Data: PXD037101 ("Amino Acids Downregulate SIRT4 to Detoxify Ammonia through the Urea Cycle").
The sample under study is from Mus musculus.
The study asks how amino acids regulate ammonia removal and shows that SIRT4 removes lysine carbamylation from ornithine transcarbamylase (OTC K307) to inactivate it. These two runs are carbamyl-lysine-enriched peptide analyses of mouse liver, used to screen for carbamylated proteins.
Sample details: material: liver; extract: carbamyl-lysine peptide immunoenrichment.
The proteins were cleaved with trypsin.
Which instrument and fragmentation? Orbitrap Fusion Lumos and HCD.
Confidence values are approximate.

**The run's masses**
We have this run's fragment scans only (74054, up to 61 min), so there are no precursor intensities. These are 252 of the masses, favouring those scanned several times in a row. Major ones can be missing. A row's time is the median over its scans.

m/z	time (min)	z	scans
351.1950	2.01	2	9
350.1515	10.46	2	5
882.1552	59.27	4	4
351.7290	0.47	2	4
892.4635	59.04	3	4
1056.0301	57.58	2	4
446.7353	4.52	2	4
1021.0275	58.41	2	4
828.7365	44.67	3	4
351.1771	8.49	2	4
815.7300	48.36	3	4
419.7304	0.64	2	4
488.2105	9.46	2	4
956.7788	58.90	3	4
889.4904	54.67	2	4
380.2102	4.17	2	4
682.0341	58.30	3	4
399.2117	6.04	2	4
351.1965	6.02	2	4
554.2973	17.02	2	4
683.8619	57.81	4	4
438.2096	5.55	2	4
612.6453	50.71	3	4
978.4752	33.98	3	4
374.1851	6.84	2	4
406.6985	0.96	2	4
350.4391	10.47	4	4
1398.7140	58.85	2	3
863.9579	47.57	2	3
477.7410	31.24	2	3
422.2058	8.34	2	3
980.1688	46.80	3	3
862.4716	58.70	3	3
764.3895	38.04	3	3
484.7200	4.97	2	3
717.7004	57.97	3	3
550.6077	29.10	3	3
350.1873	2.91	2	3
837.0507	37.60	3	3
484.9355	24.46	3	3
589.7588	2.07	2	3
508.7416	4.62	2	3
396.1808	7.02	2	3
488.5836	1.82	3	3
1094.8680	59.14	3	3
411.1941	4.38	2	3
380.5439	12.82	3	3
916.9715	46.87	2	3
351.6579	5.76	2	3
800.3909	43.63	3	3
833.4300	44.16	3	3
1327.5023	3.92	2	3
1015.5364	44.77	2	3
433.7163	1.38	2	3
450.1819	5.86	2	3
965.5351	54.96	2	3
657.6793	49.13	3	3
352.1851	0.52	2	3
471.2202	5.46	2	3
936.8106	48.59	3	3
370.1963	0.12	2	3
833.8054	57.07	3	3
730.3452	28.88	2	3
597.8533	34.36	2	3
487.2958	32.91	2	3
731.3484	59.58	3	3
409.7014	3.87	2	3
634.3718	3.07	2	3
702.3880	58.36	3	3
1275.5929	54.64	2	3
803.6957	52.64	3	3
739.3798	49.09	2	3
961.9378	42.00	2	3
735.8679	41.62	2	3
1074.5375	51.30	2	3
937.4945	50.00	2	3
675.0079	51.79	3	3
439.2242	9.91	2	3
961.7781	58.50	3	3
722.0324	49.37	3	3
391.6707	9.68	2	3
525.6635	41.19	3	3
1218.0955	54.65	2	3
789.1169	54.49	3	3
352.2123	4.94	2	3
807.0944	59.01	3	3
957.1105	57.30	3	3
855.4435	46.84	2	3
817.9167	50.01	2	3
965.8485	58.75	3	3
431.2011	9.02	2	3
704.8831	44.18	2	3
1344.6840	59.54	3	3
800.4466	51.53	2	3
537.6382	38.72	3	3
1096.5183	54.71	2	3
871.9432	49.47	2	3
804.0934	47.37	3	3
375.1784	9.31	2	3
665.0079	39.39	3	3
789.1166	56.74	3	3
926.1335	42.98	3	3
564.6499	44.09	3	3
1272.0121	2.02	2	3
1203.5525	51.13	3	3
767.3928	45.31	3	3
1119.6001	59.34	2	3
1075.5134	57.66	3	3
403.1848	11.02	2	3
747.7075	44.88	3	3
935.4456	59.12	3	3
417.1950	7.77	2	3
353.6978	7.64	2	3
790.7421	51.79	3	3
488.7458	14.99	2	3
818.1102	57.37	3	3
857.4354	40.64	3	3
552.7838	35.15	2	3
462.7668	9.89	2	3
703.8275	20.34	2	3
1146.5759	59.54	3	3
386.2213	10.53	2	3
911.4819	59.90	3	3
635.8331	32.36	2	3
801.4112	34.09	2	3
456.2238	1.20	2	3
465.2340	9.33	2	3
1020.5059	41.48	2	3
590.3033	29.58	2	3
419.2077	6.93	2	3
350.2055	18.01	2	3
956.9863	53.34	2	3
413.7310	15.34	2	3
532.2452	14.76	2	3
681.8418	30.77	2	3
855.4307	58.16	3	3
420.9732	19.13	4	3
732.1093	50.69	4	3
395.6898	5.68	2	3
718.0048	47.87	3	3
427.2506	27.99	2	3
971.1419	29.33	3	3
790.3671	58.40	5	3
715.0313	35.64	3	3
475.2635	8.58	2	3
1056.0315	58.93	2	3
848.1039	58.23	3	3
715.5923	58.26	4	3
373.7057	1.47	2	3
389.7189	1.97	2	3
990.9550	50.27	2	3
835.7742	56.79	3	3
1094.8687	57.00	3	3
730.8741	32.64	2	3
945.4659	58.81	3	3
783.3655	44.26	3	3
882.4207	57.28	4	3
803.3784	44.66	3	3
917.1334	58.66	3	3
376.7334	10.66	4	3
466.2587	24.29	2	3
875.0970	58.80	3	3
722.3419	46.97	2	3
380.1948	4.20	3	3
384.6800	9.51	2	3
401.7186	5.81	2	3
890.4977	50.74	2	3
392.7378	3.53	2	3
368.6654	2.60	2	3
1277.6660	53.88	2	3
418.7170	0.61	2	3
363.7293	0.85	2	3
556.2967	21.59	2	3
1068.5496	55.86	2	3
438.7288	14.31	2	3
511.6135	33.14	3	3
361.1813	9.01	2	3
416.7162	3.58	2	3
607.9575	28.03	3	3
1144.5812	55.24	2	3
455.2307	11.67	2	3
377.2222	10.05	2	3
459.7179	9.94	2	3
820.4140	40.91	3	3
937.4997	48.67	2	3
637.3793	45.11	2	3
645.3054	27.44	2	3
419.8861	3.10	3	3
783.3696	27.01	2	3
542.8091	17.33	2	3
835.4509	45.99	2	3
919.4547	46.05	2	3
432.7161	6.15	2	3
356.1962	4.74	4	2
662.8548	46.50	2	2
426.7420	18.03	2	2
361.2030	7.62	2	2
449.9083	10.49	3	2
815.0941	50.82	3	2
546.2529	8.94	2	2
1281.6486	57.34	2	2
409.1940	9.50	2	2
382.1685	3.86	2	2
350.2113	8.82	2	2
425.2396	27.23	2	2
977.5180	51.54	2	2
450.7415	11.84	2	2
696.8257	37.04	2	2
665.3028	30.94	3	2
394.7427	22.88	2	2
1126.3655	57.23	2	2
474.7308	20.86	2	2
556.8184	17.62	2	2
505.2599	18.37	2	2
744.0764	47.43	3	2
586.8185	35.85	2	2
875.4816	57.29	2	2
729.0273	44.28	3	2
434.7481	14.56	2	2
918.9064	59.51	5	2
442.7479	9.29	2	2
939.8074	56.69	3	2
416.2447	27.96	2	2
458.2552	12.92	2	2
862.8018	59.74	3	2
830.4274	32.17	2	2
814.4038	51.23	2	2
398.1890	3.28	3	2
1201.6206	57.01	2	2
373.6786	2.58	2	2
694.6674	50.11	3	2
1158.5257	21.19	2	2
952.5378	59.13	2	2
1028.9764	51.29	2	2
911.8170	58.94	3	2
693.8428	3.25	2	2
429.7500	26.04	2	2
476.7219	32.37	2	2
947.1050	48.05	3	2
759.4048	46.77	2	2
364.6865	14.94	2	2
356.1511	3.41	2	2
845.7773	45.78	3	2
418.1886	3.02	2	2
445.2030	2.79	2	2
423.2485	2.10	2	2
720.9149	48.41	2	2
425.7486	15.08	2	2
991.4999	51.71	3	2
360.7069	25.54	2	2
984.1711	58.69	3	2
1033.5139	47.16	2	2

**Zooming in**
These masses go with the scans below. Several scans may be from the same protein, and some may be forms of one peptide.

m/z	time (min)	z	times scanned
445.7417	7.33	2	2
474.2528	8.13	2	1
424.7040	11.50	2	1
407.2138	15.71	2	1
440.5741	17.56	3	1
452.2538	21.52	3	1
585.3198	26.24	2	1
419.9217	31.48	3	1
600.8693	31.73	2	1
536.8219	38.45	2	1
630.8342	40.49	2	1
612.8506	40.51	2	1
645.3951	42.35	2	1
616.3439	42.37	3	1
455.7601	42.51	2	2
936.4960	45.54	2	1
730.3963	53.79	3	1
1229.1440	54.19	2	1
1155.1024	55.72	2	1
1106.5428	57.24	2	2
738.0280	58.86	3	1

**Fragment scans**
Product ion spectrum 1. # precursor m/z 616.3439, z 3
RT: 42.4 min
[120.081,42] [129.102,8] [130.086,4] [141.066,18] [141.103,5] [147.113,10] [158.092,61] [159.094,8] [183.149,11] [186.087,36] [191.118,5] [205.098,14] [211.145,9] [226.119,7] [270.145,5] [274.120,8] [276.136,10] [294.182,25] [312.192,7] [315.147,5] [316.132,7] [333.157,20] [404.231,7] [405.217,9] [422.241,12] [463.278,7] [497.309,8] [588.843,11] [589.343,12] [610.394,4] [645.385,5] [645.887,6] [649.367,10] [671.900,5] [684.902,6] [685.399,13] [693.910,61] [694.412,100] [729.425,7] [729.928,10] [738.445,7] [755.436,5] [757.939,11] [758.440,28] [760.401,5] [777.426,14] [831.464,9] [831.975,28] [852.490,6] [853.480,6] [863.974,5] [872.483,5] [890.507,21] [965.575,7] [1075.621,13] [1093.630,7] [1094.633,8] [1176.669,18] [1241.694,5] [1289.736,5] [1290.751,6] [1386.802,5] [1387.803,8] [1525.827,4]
Leading candidate: NAFGAPLTK[Carbamidomethyl]LQNIQFK 0.90
Source protein: Short-chain specific acyl-CoA dehydrogenase, mitochondrial (Acads, Q07417)
What each peak is: 120.081 Imm-F, 129.102 y1-H2O, 130.086 y1-NH3, 147.113 y1, 158.092 a2, 159.094 a2 isotope, 183.149 internal PL-CO, 186.087 b2, 205.098 internal FG, 211.145 internal PL, 226.119 internal GAP, 276.136 internal QF, 294.182 y2, 312.192 internal PLT, 315.147 b3-H2O, 316.132 b3-NH3, 333.157 b3, 404.231 y3-H2O, 405.217 y3-NH3, 422.241 y3, 497.309 internal PLTK[Carbamidomethyl], 588.843 y9++, 589.343 y9++ isotope, 610.394 internal PLTK[Carbamidomethyl]L, 645.385 y10++, 645.887 y10++ isotope, 649.367 y5, 684.902 y11-H2O++, 685.399 y11-NH3++, 693.910 y11++, 694.412 y11++ isotope, 729.425 y12++, 729.928 y12++ isotope, 757.939 y13++, 760.401 y6-NH3, 777.426 y6, 831.464 y14++, 890.507 y7, 1075.621 y8, 1176.669 y9, 1289.736 y10, 1386.802 y11, 1387.803 y11 isotope

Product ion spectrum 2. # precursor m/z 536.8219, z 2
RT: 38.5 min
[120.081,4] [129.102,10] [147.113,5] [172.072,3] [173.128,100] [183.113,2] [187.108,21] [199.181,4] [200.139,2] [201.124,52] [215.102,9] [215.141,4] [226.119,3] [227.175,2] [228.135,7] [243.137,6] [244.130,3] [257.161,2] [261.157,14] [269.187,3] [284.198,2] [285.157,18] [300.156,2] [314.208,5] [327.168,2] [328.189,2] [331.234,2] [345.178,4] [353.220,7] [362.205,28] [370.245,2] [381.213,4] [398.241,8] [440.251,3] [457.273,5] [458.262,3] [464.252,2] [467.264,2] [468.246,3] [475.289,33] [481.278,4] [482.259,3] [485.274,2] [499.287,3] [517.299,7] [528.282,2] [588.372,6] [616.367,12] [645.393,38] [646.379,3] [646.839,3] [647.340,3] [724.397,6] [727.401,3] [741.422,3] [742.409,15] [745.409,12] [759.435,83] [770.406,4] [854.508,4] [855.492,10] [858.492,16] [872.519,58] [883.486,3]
Leading candidate: SLINGILTNK 0.99
Source protein: 17-beta-hydroxysteroid dehydrogenase 13 (Hsd17b13, Q8VCR2)
What each peak is: 129.102 y1-H2O, 147.113 y1, 172.072 internal NG, 173.128 a2, 183.113 b2-H2O, 199.181 internal LI-CO, 200.139 internal IN-CO, 201.124 b2, 215.141 internal LT, 227.175 internal LI, 228.135 internal IN, 244.130 y2-NH3, 261.157 y2, 284.198 internal GIL, 285.157 internal ING, 314.208 b3, 345.178 y3-NH3, 362.205 y3, 398.241 internal LING, 457.273 y4-H2O, 458.262 y4-NH3, 467.264 b5-H2O, 468.246 b5-NH3, 475.289 y4, 485.274 b5, 588.372 y5, 645.393 y6, 741.422 y7-H2O, 742.409 y7-NH3, 759.435 y7, 854.508 y8-H2O, 855.492 y8-NH3, 872.519 y8

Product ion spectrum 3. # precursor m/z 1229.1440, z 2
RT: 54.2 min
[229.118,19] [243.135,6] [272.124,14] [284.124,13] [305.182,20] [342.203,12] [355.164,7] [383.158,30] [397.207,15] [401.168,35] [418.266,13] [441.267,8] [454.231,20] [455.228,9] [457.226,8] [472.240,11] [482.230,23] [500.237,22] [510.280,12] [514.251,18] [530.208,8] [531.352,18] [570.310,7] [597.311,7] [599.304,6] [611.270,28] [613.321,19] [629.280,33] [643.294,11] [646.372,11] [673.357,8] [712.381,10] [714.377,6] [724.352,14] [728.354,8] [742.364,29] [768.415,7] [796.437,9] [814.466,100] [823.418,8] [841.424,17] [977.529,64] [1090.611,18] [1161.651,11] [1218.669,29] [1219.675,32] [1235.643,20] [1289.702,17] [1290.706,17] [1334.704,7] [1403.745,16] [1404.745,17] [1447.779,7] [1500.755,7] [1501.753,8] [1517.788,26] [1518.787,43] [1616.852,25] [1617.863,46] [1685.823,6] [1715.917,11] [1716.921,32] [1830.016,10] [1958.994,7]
Leading candidate: EVGDVEIVVNNAGAIYPADLLSAK 0.99
Source protein: 17-beta-hydroxysteroid dehydrogenase 13 (Hsd17b13, Q8VCR2)
What each peak is: 229.118 b2, 243.135 internal EI, 272.124 internal VGD, 284.124 internal PAD, 305.182 y3, 342.203 internal VEI, 383.158 b4-H2O, 397.207 internal PADL, 401.168 b4, 418.266 y4, 441.267 internal VEIV, 457.226 internal DVEI, 472.240 a5, 482.230 b5-H2O, 500.237 b5, 531.352 y5, 611.270 b6-H2O, 629.280 b6, 646.372 y6, 724.352 b7-H2O, 742.364 b7, 814.466 y8, 823.418 b8-H2O, 841.424 b8, 977.529 y9, 1090.611 y10, 1161.651 y11, 1218.669 y12, 1219.675 y12 isotope, 1289.702 y13, 1290.706 y13 isotope, 1403.745 y14, 1404.745 y14 isotope, 1500.755 y15-NH3, 1501.753 y15-NH3 isotope, 1517.788 y15, 1518.787 y15 isotope, 1616.852 y16, 1617.863 y16 isotope, 1715.917 y17

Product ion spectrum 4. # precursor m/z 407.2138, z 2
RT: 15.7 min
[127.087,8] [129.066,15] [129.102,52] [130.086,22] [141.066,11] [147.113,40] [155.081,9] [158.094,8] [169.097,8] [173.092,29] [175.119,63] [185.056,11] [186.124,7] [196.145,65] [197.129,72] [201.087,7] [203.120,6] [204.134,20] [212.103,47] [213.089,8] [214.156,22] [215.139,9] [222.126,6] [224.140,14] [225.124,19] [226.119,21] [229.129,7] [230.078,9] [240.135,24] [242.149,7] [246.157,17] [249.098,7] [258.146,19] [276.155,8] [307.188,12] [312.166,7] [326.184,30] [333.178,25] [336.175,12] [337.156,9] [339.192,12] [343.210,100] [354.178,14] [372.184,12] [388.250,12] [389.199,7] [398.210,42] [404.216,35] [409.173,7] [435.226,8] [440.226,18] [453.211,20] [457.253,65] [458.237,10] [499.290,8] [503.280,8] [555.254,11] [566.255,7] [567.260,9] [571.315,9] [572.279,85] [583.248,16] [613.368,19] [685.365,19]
Leading candidate: QLDNPAR 0.99
Source protein: Ubiquitin carboxyl-terminal hydrolase 5 (Usp5, P56399)
What each peak is: 158.094 y1-NH3, 169.097 internal PA, 175.119 y1, 212.103 internal NP, 214.156 a2, 224.140 b2-H2O, 225.124 b2-NH3, 229.129 y4++, 230.078 internal DN, 242.149 b2, 246.157 y2, 326.184 y3-NH3, 343.210 y3, 398.210 p-H2O++, 440.226 y4-NH3, 453.211 b4-H2O, 457.253 y4, 555.254 y5-NH3, 572.279 y5, 685.365 y6

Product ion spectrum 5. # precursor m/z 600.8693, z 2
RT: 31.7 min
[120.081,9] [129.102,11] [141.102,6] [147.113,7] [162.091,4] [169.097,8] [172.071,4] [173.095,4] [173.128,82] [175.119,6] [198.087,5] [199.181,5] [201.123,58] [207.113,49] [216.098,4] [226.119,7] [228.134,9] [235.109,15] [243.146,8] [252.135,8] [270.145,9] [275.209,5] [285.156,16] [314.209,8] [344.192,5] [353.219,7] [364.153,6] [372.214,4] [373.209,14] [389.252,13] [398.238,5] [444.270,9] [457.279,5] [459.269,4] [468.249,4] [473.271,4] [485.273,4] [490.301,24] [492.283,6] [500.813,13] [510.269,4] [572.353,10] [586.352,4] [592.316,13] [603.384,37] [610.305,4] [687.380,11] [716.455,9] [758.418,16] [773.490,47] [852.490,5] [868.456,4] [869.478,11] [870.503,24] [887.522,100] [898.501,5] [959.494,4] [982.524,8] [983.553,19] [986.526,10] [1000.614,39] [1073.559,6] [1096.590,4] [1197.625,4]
Against scan 2, the neutral mass is about 128.09 Da heavier. The peaks in common include scan 2's b2, b3, b5 and y1. Shifted by that mass: scan 2's y2 to 389.252 (y3 here), y3 to 490.301 (y4 here), y4 to 603.384 (y5 here), y6 to 773.490 (y7 here), y8 to 1000.614 (y9 here).
Leading candidate: SLINGILTNKK 0.99
Source protein: 17-beta-hydroxysteroid dehydrogenase 13 (Hsd17b13, Q8VCR2)
What each peak is: 129.102 y1-H2O, 147.113 y1, 172.071 internal NG, 173.128 a2, 198.087 internal TN-H2O, 201.123 b2, 216.098 internal TN, 228.134 internal IN, 243.146 internal NK, 275.209 y2, 285.156 internal ING, 314.209 b3, 344.192 internal TNK, 389.252 y3, 398.238 internal LING, 444.270 y8++, 457.279 a5, 468.249 b5-NH3, 473.271 y4-NH3, 485.273 b5, 490.301 y4, 500.813 y9++, 586.352 y5-NH3, 603.384 y5, 773.490 y7, 870.503 y8-NH3, 1000.614 y9
Likely interfering peptide: SFEAPATINSASLHPEK, 3+, precursor 600.30. Ions: 235.109 b2, 364.153 b3, 373.209 y3, 510.269 y4, 868.456 y8

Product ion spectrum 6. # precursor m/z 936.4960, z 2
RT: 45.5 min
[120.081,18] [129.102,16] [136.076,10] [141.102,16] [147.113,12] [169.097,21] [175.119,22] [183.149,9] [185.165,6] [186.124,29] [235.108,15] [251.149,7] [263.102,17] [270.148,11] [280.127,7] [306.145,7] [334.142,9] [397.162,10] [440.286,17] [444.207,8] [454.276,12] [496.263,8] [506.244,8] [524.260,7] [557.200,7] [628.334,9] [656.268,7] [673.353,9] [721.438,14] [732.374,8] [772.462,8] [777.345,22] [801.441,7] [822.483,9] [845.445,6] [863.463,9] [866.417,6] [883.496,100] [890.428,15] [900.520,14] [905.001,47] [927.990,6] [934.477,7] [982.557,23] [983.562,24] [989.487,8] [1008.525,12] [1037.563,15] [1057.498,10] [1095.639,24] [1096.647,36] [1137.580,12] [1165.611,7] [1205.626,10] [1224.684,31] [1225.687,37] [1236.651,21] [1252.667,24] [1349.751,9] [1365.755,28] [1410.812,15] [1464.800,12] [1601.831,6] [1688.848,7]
Leading candidate: DFAEK[Carbamidomethyl]ELVPIAAQLDR 0.75; or none of these 0.25
Source protein: Short-chain specific acyl-CoA dehydrogenase, mitochondrial (Acads, Q07417), if the peptide is right
What each peak is: 120.081 Imm-F, 175.119 y1, 235.108 a2, 263.102 b2, 306.145 a3, 334.142 b3, 444.207 internal EK[Carbamidomethyl]E, 673.353 y6, 777.345 b6, 883.496 y8, 890.428 b7, 927.990 p-NH3++, 982.557 y9, 983.562 y9 isotope, 989.487 b8, 1095.639 y10, 1224.684 y11, 1225.687 y11 isotope, 1252.667 b11-H2O

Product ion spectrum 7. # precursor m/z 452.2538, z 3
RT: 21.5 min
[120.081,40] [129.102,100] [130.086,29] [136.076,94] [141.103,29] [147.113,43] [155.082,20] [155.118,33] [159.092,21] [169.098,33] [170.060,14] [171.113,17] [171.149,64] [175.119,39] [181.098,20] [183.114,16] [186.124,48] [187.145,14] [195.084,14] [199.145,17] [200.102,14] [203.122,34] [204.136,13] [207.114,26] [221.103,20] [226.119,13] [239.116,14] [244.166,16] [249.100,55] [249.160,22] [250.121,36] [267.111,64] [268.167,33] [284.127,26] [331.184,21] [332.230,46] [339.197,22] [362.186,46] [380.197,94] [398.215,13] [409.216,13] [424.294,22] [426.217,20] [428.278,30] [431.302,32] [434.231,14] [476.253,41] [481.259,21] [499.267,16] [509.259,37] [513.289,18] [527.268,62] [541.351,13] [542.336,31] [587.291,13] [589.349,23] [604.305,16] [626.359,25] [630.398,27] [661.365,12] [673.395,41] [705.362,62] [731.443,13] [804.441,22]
Leading candidate: EHLFPTAQVK[Carbamidomethyl]K 0.75; or none of these 0.25
Source protein: Short-chain specific acyl-CoA dehydrogenase, mitochondrial (Acads, Q07417), if the peptide is right
What each peak is: 120.081 Imm-F, 129.102 y1-H2O, 130.086 y1-NH3, 147.113 y1, 239.116 a2, 249.100 b2-H2O, 267.111 b2, 332.230 y2, 362.186 b3-H2O, 380.197 b3, 431.302 y3, 499.267 a4, 509.259 b4-H2O, 527.268 b4, 541.351 y4-H2O, 542.336 y4-NH3, 630.398 y5, 731.443 y6

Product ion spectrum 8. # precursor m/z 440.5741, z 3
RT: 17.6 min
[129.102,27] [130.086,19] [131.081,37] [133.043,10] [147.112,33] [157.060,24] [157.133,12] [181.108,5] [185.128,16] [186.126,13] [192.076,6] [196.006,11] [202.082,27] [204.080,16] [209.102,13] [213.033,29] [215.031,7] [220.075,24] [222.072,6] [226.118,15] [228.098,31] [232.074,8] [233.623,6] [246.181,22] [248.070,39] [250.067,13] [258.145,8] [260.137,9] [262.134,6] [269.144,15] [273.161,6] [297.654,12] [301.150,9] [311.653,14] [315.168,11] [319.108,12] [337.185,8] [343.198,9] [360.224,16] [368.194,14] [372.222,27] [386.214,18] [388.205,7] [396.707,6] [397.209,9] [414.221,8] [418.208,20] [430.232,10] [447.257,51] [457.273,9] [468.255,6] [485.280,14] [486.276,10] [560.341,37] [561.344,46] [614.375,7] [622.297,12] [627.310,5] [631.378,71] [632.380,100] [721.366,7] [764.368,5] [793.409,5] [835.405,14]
Leading candidate: AHSST[Dehydrated]VGVNLPQK 0.35; or AHSS[Dehydrated]TVGVNLPQK 0.25; or AHS[Dehydrated]STVGVNLPQK 0.25
These differ only in where the modification sits.
Source protein: Phosphoglycerate kinase 2 (Pgk2, P09041)
What each peak is (best match): 129.102 y1-H2O, 130.086 y1-NH3, 147.112 y1, 181.108 a2, 209.102 b2, 258.145 y2-NH3, 311.653 b7++, 372.222 y3, 418.208 b9++, 622.297 b7, 721.366 b8, 835.405 b9

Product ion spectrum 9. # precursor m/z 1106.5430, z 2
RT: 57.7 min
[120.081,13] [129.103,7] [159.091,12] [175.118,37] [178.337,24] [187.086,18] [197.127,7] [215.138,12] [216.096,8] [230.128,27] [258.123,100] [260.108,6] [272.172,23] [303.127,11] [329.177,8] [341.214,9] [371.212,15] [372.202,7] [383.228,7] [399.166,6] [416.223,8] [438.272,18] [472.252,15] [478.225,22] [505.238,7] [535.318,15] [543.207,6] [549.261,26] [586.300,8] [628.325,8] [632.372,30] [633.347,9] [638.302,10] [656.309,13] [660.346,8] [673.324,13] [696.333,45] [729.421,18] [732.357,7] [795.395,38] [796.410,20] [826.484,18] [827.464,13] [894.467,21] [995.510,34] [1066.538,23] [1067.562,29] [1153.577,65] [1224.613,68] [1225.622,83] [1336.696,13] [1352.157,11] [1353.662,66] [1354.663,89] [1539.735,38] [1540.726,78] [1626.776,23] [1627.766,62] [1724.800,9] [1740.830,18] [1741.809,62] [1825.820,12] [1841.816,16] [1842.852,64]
Leading candidate: AWITNSWEASATVVFASTDR 0.99
Source protein: Short-chain specific acyl-CoA dehydrogenase, mitochondrial (Acads, Q07417)
What each peak is: 120.081 Imm-F, 159.091 Imm-W, 175.118 y1, 197.127 internal IT-H2O, 215.138 internal IT, 216.096 internal TN, 230.128 a2, 258.123 b2, 303.127 internal TNS, 371.212 b3, 472.252 b4, 478.225 y4, 549.261 y5, 586.300 b5, 656.309 b6-NH3, 673.324 b6, 696.333 y6, 795.395 y7, 894.467 y8, 995.510 y9, 1066.538 y10, 1153.577 y11, 1224.613 y12, 1225.622 y12 isotope, 1353.662 y13, 1354.663 y13 isotope, 1539.735 y14, 1626.776 y15, 1740.830 y16

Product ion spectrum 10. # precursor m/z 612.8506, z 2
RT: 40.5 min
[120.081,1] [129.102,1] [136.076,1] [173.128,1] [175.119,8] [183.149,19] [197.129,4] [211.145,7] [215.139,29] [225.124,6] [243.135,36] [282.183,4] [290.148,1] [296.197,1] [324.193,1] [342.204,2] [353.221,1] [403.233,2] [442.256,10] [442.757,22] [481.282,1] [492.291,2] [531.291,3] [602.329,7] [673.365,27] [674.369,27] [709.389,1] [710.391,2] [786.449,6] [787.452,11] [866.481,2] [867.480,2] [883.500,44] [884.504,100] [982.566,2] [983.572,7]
Leading candidate: ELVPIAAQLDR 0.99
Source protein: Short-chain specific acyl-CoA dehydrogenase, mitochondrial (Acads, Q07417)
What each peak is: 175.119 y1, 183.149 internal PI-CO, 197.129 internal VP, 211.145 internal PI, 215.139 a2, 225.124 b2-H2O, 243.135 b2, 282.183 internal PIA, 290.148 y2, 324.193 b3-H2O, 342.204 b3, 353.221 internal PIAA, 403.233 y3, 442.256 y8++, 481.282 internal PIAAQ, 531.291 y4, 602.329 y5, 673.365 y6, 786.449 y7, 866.481 y8-NH3, 883.500 y8, 982.566 y9

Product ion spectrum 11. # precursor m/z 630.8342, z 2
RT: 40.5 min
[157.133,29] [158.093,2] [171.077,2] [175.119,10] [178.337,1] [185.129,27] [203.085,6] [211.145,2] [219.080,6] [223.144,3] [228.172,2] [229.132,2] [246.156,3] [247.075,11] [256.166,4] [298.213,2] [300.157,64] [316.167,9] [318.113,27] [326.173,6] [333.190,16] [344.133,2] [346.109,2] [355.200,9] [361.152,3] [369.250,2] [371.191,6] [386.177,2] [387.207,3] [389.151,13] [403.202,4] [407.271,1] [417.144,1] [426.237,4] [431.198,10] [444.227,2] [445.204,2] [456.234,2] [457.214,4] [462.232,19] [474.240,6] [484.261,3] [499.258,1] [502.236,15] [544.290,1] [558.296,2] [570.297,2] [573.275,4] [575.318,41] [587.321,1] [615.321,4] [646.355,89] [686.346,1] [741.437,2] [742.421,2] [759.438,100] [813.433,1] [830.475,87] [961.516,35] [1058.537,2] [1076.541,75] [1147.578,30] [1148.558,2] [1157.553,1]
Leading candidate: LADMALALESAR 0.99
Source protein: Short-chain specific acyl-CoA dehydrogenase, mitochondrial (Acads, Q07417)
What each peak is: 157.133 a2, 158.093 y1-NH3, 175.119 y1, 185.129 b2, 203.085 internal MA, 219.080 internal DM-CO, 229.132 y2-NH3, 246.156 y2, 247.075 internal DM, 256.166 internal ALA, 298.213 internal LAL, 300.157 b3, 316.167 y3-NH3, 318.113 internal ADM, 333.190 y3, 369.250 internal ALAL, 387.207 internal MALA, 389.151 internal ADMA, 403.202 a4, 431.198 b4, 444.227 y4-H2O, 445.204 y4-NH3, 462.232 y4, 474.240 a5, 502.236 b5, 558.296 y5-NH3, 575.318 y5, 587.321 a6, 615.321 b6, 646.355 y6, 759.438 y7, 830.475 y8, 961.516 y9, 1058.537 y10-H2O, 1076.541 y10, 1147.578 y11

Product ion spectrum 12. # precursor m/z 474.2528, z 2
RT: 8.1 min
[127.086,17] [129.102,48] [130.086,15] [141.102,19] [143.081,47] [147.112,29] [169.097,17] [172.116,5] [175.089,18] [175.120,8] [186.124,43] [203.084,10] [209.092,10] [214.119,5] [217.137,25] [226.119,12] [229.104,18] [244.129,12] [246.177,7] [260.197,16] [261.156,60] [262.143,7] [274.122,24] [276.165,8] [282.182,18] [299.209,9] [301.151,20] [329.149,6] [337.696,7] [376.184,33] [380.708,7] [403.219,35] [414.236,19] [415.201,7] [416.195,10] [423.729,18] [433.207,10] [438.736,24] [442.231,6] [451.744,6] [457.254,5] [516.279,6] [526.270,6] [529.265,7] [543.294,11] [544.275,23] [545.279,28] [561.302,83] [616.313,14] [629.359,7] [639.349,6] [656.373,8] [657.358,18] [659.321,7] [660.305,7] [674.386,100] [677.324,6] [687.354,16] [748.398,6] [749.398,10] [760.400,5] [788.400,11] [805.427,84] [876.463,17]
Leading candidate: AAMLK[Carbamidomethyl]DNK 0.75; or none of these 0.25
Source protein: Short-chain specific acyl-CoA dehydrogenase, mitochondrial (Acads, Q07417), if the peptide is right
What each peak is: 129.102 y1-H2O, 130.086 y1-NH3, 143.081 b2, 147.112 y1, 175.089 internal AM-CO, 203.084 internal AM, 244.129 y2-NH3, 261.156 y2, 274.122 b3, 299.209 internal LK[Carbamidomethyl], 301.151 internal K[Carbamidomethyl]D, 337.696 y5++, 376.184 y3, 403.219 y6++, 414.236 internal LK[Carbamidomethyl]D, 438.736 y7++, 543.294 y4-H2O, 544.275 y4-NH3, 545.279 internal MLK[Carbamidomethyl]D, 561.302 y4, 656.373 y5-H2O, 657.358 y5-NH3, 674.386 y5, 687.354 b6, 788.400 y6-NH3, 805.427 y6, 876.463 y7

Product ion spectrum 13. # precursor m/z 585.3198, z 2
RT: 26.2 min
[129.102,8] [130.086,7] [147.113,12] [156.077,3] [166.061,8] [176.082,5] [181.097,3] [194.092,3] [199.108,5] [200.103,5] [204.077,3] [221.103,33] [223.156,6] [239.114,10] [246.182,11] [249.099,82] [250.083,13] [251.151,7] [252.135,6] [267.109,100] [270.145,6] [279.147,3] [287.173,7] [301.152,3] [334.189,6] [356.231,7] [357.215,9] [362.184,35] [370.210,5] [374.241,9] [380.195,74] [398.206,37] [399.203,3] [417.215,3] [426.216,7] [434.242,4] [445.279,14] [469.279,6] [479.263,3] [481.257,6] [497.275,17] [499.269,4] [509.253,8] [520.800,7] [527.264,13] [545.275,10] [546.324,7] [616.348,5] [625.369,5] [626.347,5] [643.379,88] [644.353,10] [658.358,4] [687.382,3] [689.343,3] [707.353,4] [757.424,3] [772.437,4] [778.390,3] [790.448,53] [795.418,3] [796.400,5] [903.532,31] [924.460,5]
Leading candidate: EHLFPTAQVK 0.99
Source protein: Short-chain specific acyl-CoA dehydrogenase, mitochondrial (Acads, Q07417)
What each peak is: 129.102 y1-H2O, 130.086 y1-NH3, 147.113 y1, 181.097 internal PT-H2O, 199.108 internal PT, 200.103 internal AQ, 223.156 internal HL-CO, 239.114 a2, 246.182 y2, 249.099 b2-H2O, 251.151 internal HL, 252.135 internal PTA-H2O, 267.109 b2, 270.145 internal PTA, 301.152 internal TAQ, 356.231 y3-H2O, 357.215 y3-NH3, 362.184 b3-H2O, 374.241 y3, 380.195 b3, 398.206 internal PTAQ, 417.215 internal FPTA, 445.279 y4, 497.275 internal PTAQV, 499.269 a4, 509.253 b4-H2O, 520.800 y9++, 527.264 b4, 546.324 y5, 625.369 y6-H2O, 626.347 y6-NH3, 643.379 y6, 707.353 b6-H2O, 772.437 y7-H2O, 778.390 b7-H2O, 790.448 y7, 796.400 b7, 903.532 y8, 924.460 b8

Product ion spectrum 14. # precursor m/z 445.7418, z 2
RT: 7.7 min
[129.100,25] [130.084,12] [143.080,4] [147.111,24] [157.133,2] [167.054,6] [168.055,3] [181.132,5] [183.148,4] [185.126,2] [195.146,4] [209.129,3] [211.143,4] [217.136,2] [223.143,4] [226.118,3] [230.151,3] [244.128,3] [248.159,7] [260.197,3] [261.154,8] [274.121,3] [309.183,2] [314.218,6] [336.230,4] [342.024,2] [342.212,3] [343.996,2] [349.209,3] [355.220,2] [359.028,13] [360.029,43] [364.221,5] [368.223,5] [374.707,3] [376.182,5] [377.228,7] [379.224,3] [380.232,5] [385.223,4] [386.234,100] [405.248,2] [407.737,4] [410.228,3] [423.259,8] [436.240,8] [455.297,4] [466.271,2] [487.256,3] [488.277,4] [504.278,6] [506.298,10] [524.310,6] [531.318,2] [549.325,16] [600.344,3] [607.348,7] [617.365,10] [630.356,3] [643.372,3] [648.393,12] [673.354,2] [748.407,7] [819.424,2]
Leading candidate: AAMLKDNK 0.99
Source protein: Short-chain specific acyl-CoA dehydrogenase, mitochondrial (Acads, Q07417)
What each peak is: 129.100 y1-H2O, 130.084 y1-NH3, 143.080 b2, 147.111 y1, 244.128 y2-NH3, 261.154 y2, 274.121 b3, 309.183 y5++, 374.707 y6++, 376.182 y3, 410.228 y7++, 487.256 y4-NH3, 504.278 y4, 600.344 y5-NH3, 617.365 y5, 748.407 y6, 819.424 y7

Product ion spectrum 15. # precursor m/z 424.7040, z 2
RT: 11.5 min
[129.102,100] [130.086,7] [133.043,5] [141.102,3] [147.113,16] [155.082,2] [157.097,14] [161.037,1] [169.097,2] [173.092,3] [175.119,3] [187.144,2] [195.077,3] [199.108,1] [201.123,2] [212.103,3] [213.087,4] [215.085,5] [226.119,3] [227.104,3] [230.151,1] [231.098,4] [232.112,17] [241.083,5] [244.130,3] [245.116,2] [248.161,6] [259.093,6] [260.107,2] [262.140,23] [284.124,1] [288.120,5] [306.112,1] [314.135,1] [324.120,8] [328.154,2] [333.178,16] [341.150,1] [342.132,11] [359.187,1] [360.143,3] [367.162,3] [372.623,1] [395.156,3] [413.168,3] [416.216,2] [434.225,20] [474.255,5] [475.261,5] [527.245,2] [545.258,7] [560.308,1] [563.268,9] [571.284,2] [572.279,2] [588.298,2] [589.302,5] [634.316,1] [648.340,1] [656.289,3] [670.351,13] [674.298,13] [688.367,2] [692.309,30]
Leading candidate: GVEETADK 0.99
Source protein: 17-beta-hydroxysteroid dehydrogenase 13 (Hsd17b13, Q8VCR2)
What each peak is: 129.102 a2, 130.086 y1-NH3, 147.113 y1, 155.082 internal TA-H2O, 157.097 b2, 173.092 internal TA, 213.087 internal ET-H2O, 231.098 internal ET, 241.083 internal EE-H2O, 244.130 y2-H2O, 245.116 y2-NH3, 259.093 internal EE, 262.140 y2, 288.120 internal TAD, 333.178 y3, 342.132 internal EET-H2O, 360.143 internal EET, 416.216 y4-H2O, 434.225 y4, 545.258 y5-H2O, 563.268 y5, 674.298 y6-H2O, 692.309 y6

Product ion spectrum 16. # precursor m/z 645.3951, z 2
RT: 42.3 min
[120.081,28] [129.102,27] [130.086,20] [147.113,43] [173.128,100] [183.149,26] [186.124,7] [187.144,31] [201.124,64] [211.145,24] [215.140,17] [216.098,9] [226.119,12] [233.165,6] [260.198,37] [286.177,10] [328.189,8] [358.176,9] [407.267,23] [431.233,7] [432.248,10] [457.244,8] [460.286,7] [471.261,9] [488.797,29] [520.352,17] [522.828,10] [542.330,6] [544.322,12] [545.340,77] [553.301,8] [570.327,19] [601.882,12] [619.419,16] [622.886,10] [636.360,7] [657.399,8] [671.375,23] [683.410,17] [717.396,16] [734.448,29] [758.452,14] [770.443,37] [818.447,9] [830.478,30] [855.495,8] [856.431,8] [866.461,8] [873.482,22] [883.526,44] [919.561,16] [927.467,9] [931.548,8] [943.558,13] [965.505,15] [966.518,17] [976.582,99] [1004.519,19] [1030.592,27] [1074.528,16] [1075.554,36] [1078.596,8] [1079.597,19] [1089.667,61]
Leading candidate: SLLNKDVIFLK 0.99
Source protein: Phosphoglycerate kinase 2 (Pgk2, P09041)
What each peak is: 120.081 Imm-F, 129.102 y1-H2O, 130.086 y1-NH3, 147.113 y1, 173.128 a2, 201.124 b2, 260.198 y2, 328.189 internal DVI, 358.176 internal NKD, 407.267 y3, 457.244 internal NKDV, 471.261 internal LNKD, 488.797 y8++, 520.352 y4, 545.340 y9++, 601.882 y10++, 619.419 y5, 671.375 b6, 734.448 y6, 770.443 b7, 883.526 b8, 976.582 y8, 1030.592 b9, 1089.667 y9

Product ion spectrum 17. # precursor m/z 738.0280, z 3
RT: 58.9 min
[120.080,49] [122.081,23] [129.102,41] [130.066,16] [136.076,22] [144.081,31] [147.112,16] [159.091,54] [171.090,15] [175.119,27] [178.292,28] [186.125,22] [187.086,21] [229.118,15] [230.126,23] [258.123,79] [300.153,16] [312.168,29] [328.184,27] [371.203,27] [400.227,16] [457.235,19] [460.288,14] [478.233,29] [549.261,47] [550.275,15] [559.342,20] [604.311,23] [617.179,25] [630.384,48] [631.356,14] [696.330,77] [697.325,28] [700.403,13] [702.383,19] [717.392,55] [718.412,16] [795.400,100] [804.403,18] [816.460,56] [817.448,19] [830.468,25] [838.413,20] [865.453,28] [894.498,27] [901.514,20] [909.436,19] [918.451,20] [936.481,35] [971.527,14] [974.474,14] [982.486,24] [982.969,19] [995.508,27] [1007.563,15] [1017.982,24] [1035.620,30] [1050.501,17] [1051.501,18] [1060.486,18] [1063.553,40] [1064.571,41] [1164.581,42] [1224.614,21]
Same neutral mass as scan 9, at another charge. Shared peaks include scan 9's b3, y1, y4, y5, y6, y7, y9 and y12.
Leading candidate: AWITNSWEASATVVFASTDR 0.90
Source protein: Short-chain specific acyl-CoA dehydrogenase, mitochondrial (Acads, Q07417)
What each peak is: 120.080 Imm-F, 159.091 Imm-W, 175.119 y1, 230.126 a2, 258.123 b2, 371.203 b3, 478.233 y4, 549.261 y5, 604.311 y12-NH3++, 696.330 y6, 795.400 y7, 995.508 y9, 1224.614 y12

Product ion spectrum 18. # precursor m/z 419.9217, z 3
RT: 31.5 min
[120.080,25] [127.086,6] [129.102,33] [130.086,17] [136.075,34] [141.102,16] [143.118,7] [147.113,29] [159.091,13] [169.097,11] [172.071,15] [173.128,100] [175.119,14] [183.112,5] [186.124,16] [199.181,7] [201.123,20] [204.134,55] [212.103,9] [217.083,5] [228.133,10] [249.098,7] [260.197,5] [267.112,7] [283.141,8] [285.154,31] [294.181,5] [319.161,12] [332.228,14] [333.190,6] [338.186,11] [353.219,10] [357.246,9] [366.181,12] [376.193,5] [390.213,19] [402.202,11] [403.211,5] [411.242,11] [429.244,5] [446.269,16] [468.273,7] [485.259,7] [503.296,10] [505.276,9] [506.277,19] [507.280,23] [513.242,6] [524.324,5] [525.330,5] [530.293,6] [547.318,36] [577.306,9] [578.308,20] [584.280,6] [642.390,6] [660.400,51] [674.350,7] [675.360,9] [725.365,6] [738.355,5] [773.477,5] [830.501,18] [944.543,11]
Against scan 5, the neutral mass is about 57.02 Da heavier. Shared peaks include scan 5's b2 and y1. Moved by the same mass: scan 5's y2 to 332.228, y3 to 446.269, y4 to 547.318, y5 to 660.400, y7 to 830.501.
Leading candidate: SLINGILTNK[Carbamidomethyl]K 0.75; or none of these 0.25
Source protein: 17-beta-hydroxysteroid dehydrogenase 13 (Hsd17b13, Q8VCR2), if the peptide is right
What each peak is: 129.102 y1-H2O, 130.086 y1-NH3, 147.113 y1, 173.128 a2, 183.112 b2-H2O, 201.123 b2, 285.154 internal ING, 332.228 y2, 429.244 y3-NH3, 446.269 y3, 530.293 y4-NH3, 547.318 y4, 642.390 y5-H2O, 660.400 y5, 773.477 y6, 830.501 y7, 944.543 y8

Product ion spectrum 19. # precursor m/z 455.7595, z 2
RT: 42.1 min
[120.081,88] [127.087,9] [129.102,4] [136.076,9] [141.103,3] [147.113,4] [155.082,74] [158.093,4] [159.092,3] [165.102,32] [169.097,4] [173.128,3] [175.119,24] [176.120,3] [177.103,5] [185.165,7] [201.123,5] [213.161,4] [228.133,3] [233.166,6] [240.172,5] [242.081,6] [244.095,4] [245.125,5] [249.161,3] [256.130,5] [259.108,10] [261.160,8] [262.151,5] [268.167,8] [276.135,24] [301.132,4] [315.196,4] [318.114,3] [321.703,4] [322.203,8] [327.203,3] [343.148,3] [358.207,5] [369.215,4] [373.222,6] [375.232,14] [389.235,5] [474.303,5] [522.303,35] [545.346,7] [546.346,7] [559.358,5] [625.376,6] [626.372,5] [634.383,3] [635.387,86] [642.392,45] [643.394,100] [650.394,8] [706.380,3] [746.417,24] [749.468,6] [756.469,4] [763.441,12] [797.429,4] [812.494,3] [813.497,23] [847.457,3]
Leading candidate: FQLFISR 0.85; or FQLFLSR 0.10
The sequence fits with Ile and with Leu.
Source protein: Chloride intracellular channel 6 (Clic6, E0CY42)
What each peak is (best match): 120.081 Imm-F, 158.093 y1-NH3, 173.128 internal IS-CO, 175.119 y1, 201.123 internal IS, 233.166 internal LF-CO, 245.125 y2-NH3, 259.108 b2-NH3, 261.160 internal LF, 262.151 y2, 276.135 b2, 358.207 y3-NH3, 373.222 y6-H2O++, 375.232 y3, 522.303 y4, 635.387 y5, 746.417 y6-NH3, 763.441 y6

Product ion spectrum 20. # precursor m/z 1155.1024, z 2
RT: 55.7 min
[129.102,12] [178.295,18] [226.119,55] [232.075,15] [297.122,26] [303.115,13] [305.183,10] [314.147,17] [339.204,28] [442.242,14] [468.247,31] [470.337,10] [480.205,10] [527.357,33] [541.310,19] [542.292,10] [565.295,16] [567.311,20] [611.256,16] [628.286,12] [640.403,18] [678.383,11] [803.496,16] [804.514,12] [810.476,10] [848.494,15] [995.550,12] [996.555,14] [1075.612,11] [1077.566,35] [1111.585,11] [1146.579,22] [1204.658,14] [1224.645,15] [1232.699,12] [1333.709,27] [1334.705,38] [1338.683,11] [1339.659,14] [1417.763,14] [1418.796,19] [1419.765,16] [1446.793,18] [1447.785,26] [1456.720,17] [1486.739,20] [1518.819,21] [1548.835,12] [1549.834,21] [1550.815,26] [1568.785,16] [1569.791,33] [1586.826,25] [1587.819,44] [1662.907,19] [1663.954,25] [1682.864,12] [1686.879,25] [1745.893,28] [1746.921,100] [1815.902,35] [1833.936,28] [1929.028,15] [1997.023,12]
Leading candidate: AC[Carbamidomethyl]ASTGVIMSVNN[Deamidated]SLYLGPILK 0.45; or AC[Carbamidomethyl]ASTGVIMSVN[Deamidated]NSLYLGPILK 0.45
These differ only in where the modification sits.
Source protein: Short-chain specific acyl-CoA dehydrogenase, mitochondrial (Acads, Q07417)
What each peak is (best match): 129.102 y1-H2O, 232.075 b2, 303.115 b3, 470.337 y4, 527.357 y5, 803.496 y7, 995.550 y19-NH3++, 1146.579 p-NH3++, 1232.699 y11, 1418.796 y13, 1549.834 y14, 1662.907 y15

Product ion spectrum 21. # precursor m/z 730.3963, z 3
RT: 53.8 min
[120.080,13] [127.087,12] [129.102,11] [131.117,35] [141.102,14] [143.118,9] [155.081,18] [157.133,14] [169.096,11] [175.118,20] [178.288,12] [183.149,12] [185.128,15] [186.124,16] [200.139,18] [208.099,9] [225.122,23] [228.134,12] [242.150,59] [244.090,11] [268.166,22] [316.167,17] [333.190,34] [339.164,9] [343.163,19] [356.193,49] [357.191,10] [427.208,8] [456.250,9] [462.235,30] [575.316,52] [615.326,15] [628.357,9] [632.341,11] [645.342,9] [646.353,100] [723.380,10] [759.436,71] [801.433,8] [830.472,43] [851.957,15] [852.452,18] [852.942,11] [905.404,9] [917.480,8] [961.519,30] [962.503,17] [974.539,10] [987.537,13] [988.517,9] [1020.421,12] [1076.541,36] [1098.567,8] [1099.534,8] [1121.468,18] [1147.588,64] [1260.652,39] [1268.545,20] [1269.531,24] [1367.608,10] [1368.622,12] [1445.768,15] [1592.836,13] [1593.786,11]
Compared with scan 11, the neutral mass is about 928.51 Da heavier. The peaks in common include scan 11's y4, y5, y6, y7, y8, y9, y10 and y11.
Leading candidate: LQNIQFK[Carbamidomethyl]LADMALALESAR 0.80; or none of these 0.20
Source protein: Short-chain specific acyl-CoA dehydrogenase, mitochondrial (Acads, Q07417), if the peptide is right
What each peak is: 120.080 Imm-F, 157.133 internal LA-CO, 175.118 y1, 185.128 internal LA, 200.139 internal NI-CO, 225.122 b2-NH3, 228.134 internal NI, 242.150 b2, 316.167 y3-NH3, 333.190 y3, 339.164 b3-NH3, 356.193 b3, 456.250 b7-H2O++, 462.235 y4, 575.316 y5, 646.353 y6, 723.380 y13++, 759.436 y7, 830.472 y8, 851.957 y15-H2O++, 852.452 y15-NH3++, 961.519 y9, 974.539 y17++, 1076.541 y10, 1147.588 y11, 1260.652 y12, 1445.768 y13, 1592.836 y14

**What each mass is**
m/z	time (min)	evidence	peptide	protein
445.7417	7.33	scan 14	AAMLKDNK	Acads
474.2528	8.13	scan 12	AAMLK[Carbamidomethyl]DNK (uncertain)	Acads, if the peptide is right
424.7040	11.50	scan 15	GVEETADK	Hsd17b13
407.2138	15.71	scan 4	QLDNPAR	Usp5
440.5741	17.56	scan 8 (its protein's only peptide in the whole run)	AHSST[Dehydrated]VGVNLPQK (site uncertain)	Pgk2 (rests on one peptide)
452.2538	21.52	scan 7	EHLFPTAQVK[Carbamidomethyl]K (uncertain)	Acads, if the peptide is right
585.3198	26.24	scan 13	EHLFPTAQVK	Acads
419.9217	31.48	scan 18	SLINGILTNK[Carbamidomethyl]K (uncertain)	Hsd17b13, if the peptide is right
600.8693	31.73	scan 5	SLINGILTNKK	Hsd17b13
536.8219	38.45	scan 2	SLINGILTNK	Hsd17b13
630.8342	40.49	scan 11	LADMALALESAR	Acads
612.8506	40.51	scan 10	ELVPIAAQLDR	Acads
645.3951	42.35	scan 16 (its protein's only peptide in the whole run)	SLLNKDVIFLK	Pgk2 (rests on one peptide)
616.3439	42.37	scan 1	NAFGAPLTK[Carbamidomethyl]LQNIQFK	Acads
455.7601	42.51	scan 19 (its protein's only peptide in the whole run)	FQLFISR	Clic6 (rests on one peptide)
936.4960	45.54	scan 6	DFAEK[Carbamidomethyl]ELVPIAAQLDR (uncertain)	Acads, if the peptide is right
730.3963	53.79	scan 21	LQNIQFK[Carbamidomethyl]LADMALALESAR (uncertain)	Acads, if the peptide is right
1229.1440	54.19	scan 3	EVGDVEIVVNNAGAIYPADLLSAK	Hsd17b13
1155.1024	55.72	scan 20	AC[Carbamidomethyl]ASTGVIMSVNN[Deamidated]SLYLGPILK (site uncertain)	Acads
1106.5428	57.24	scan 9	AWITNSWEASATVVFASTDR	Acads
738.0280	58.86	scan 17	AWITNSWEASATVVFASTDR	Acads

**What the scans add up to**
- Scans 1, 9, 10, 11, 13, 14, 17 and 20: 7 peptides of Short-chain specific acyl-CoA dehydrogenase, mitochondrial (Acads, Q07417). These scans cover residues 52-72, 108-129, 184-203, 298-325 and 331-338 of its 412 residues. Scans 6, 7, 12 and 21 may belong here too.
- Scans 2, 3, 5 and 15: 4 peptides of 17-beta-hydroxysteroid dehydrogenase 13 (Hsd17b13, Q8VCR2). These scans cover residues 72-79, 110-133 and 245-255 of its 304 residues. Scan 18 may belong here too.
- Scans 8 and 16: 2 peptides of Phosphoglycerate kinase 2 (Pgk2, P09041). These scans cover residues 87-97 and 172-184 of its 417 residues.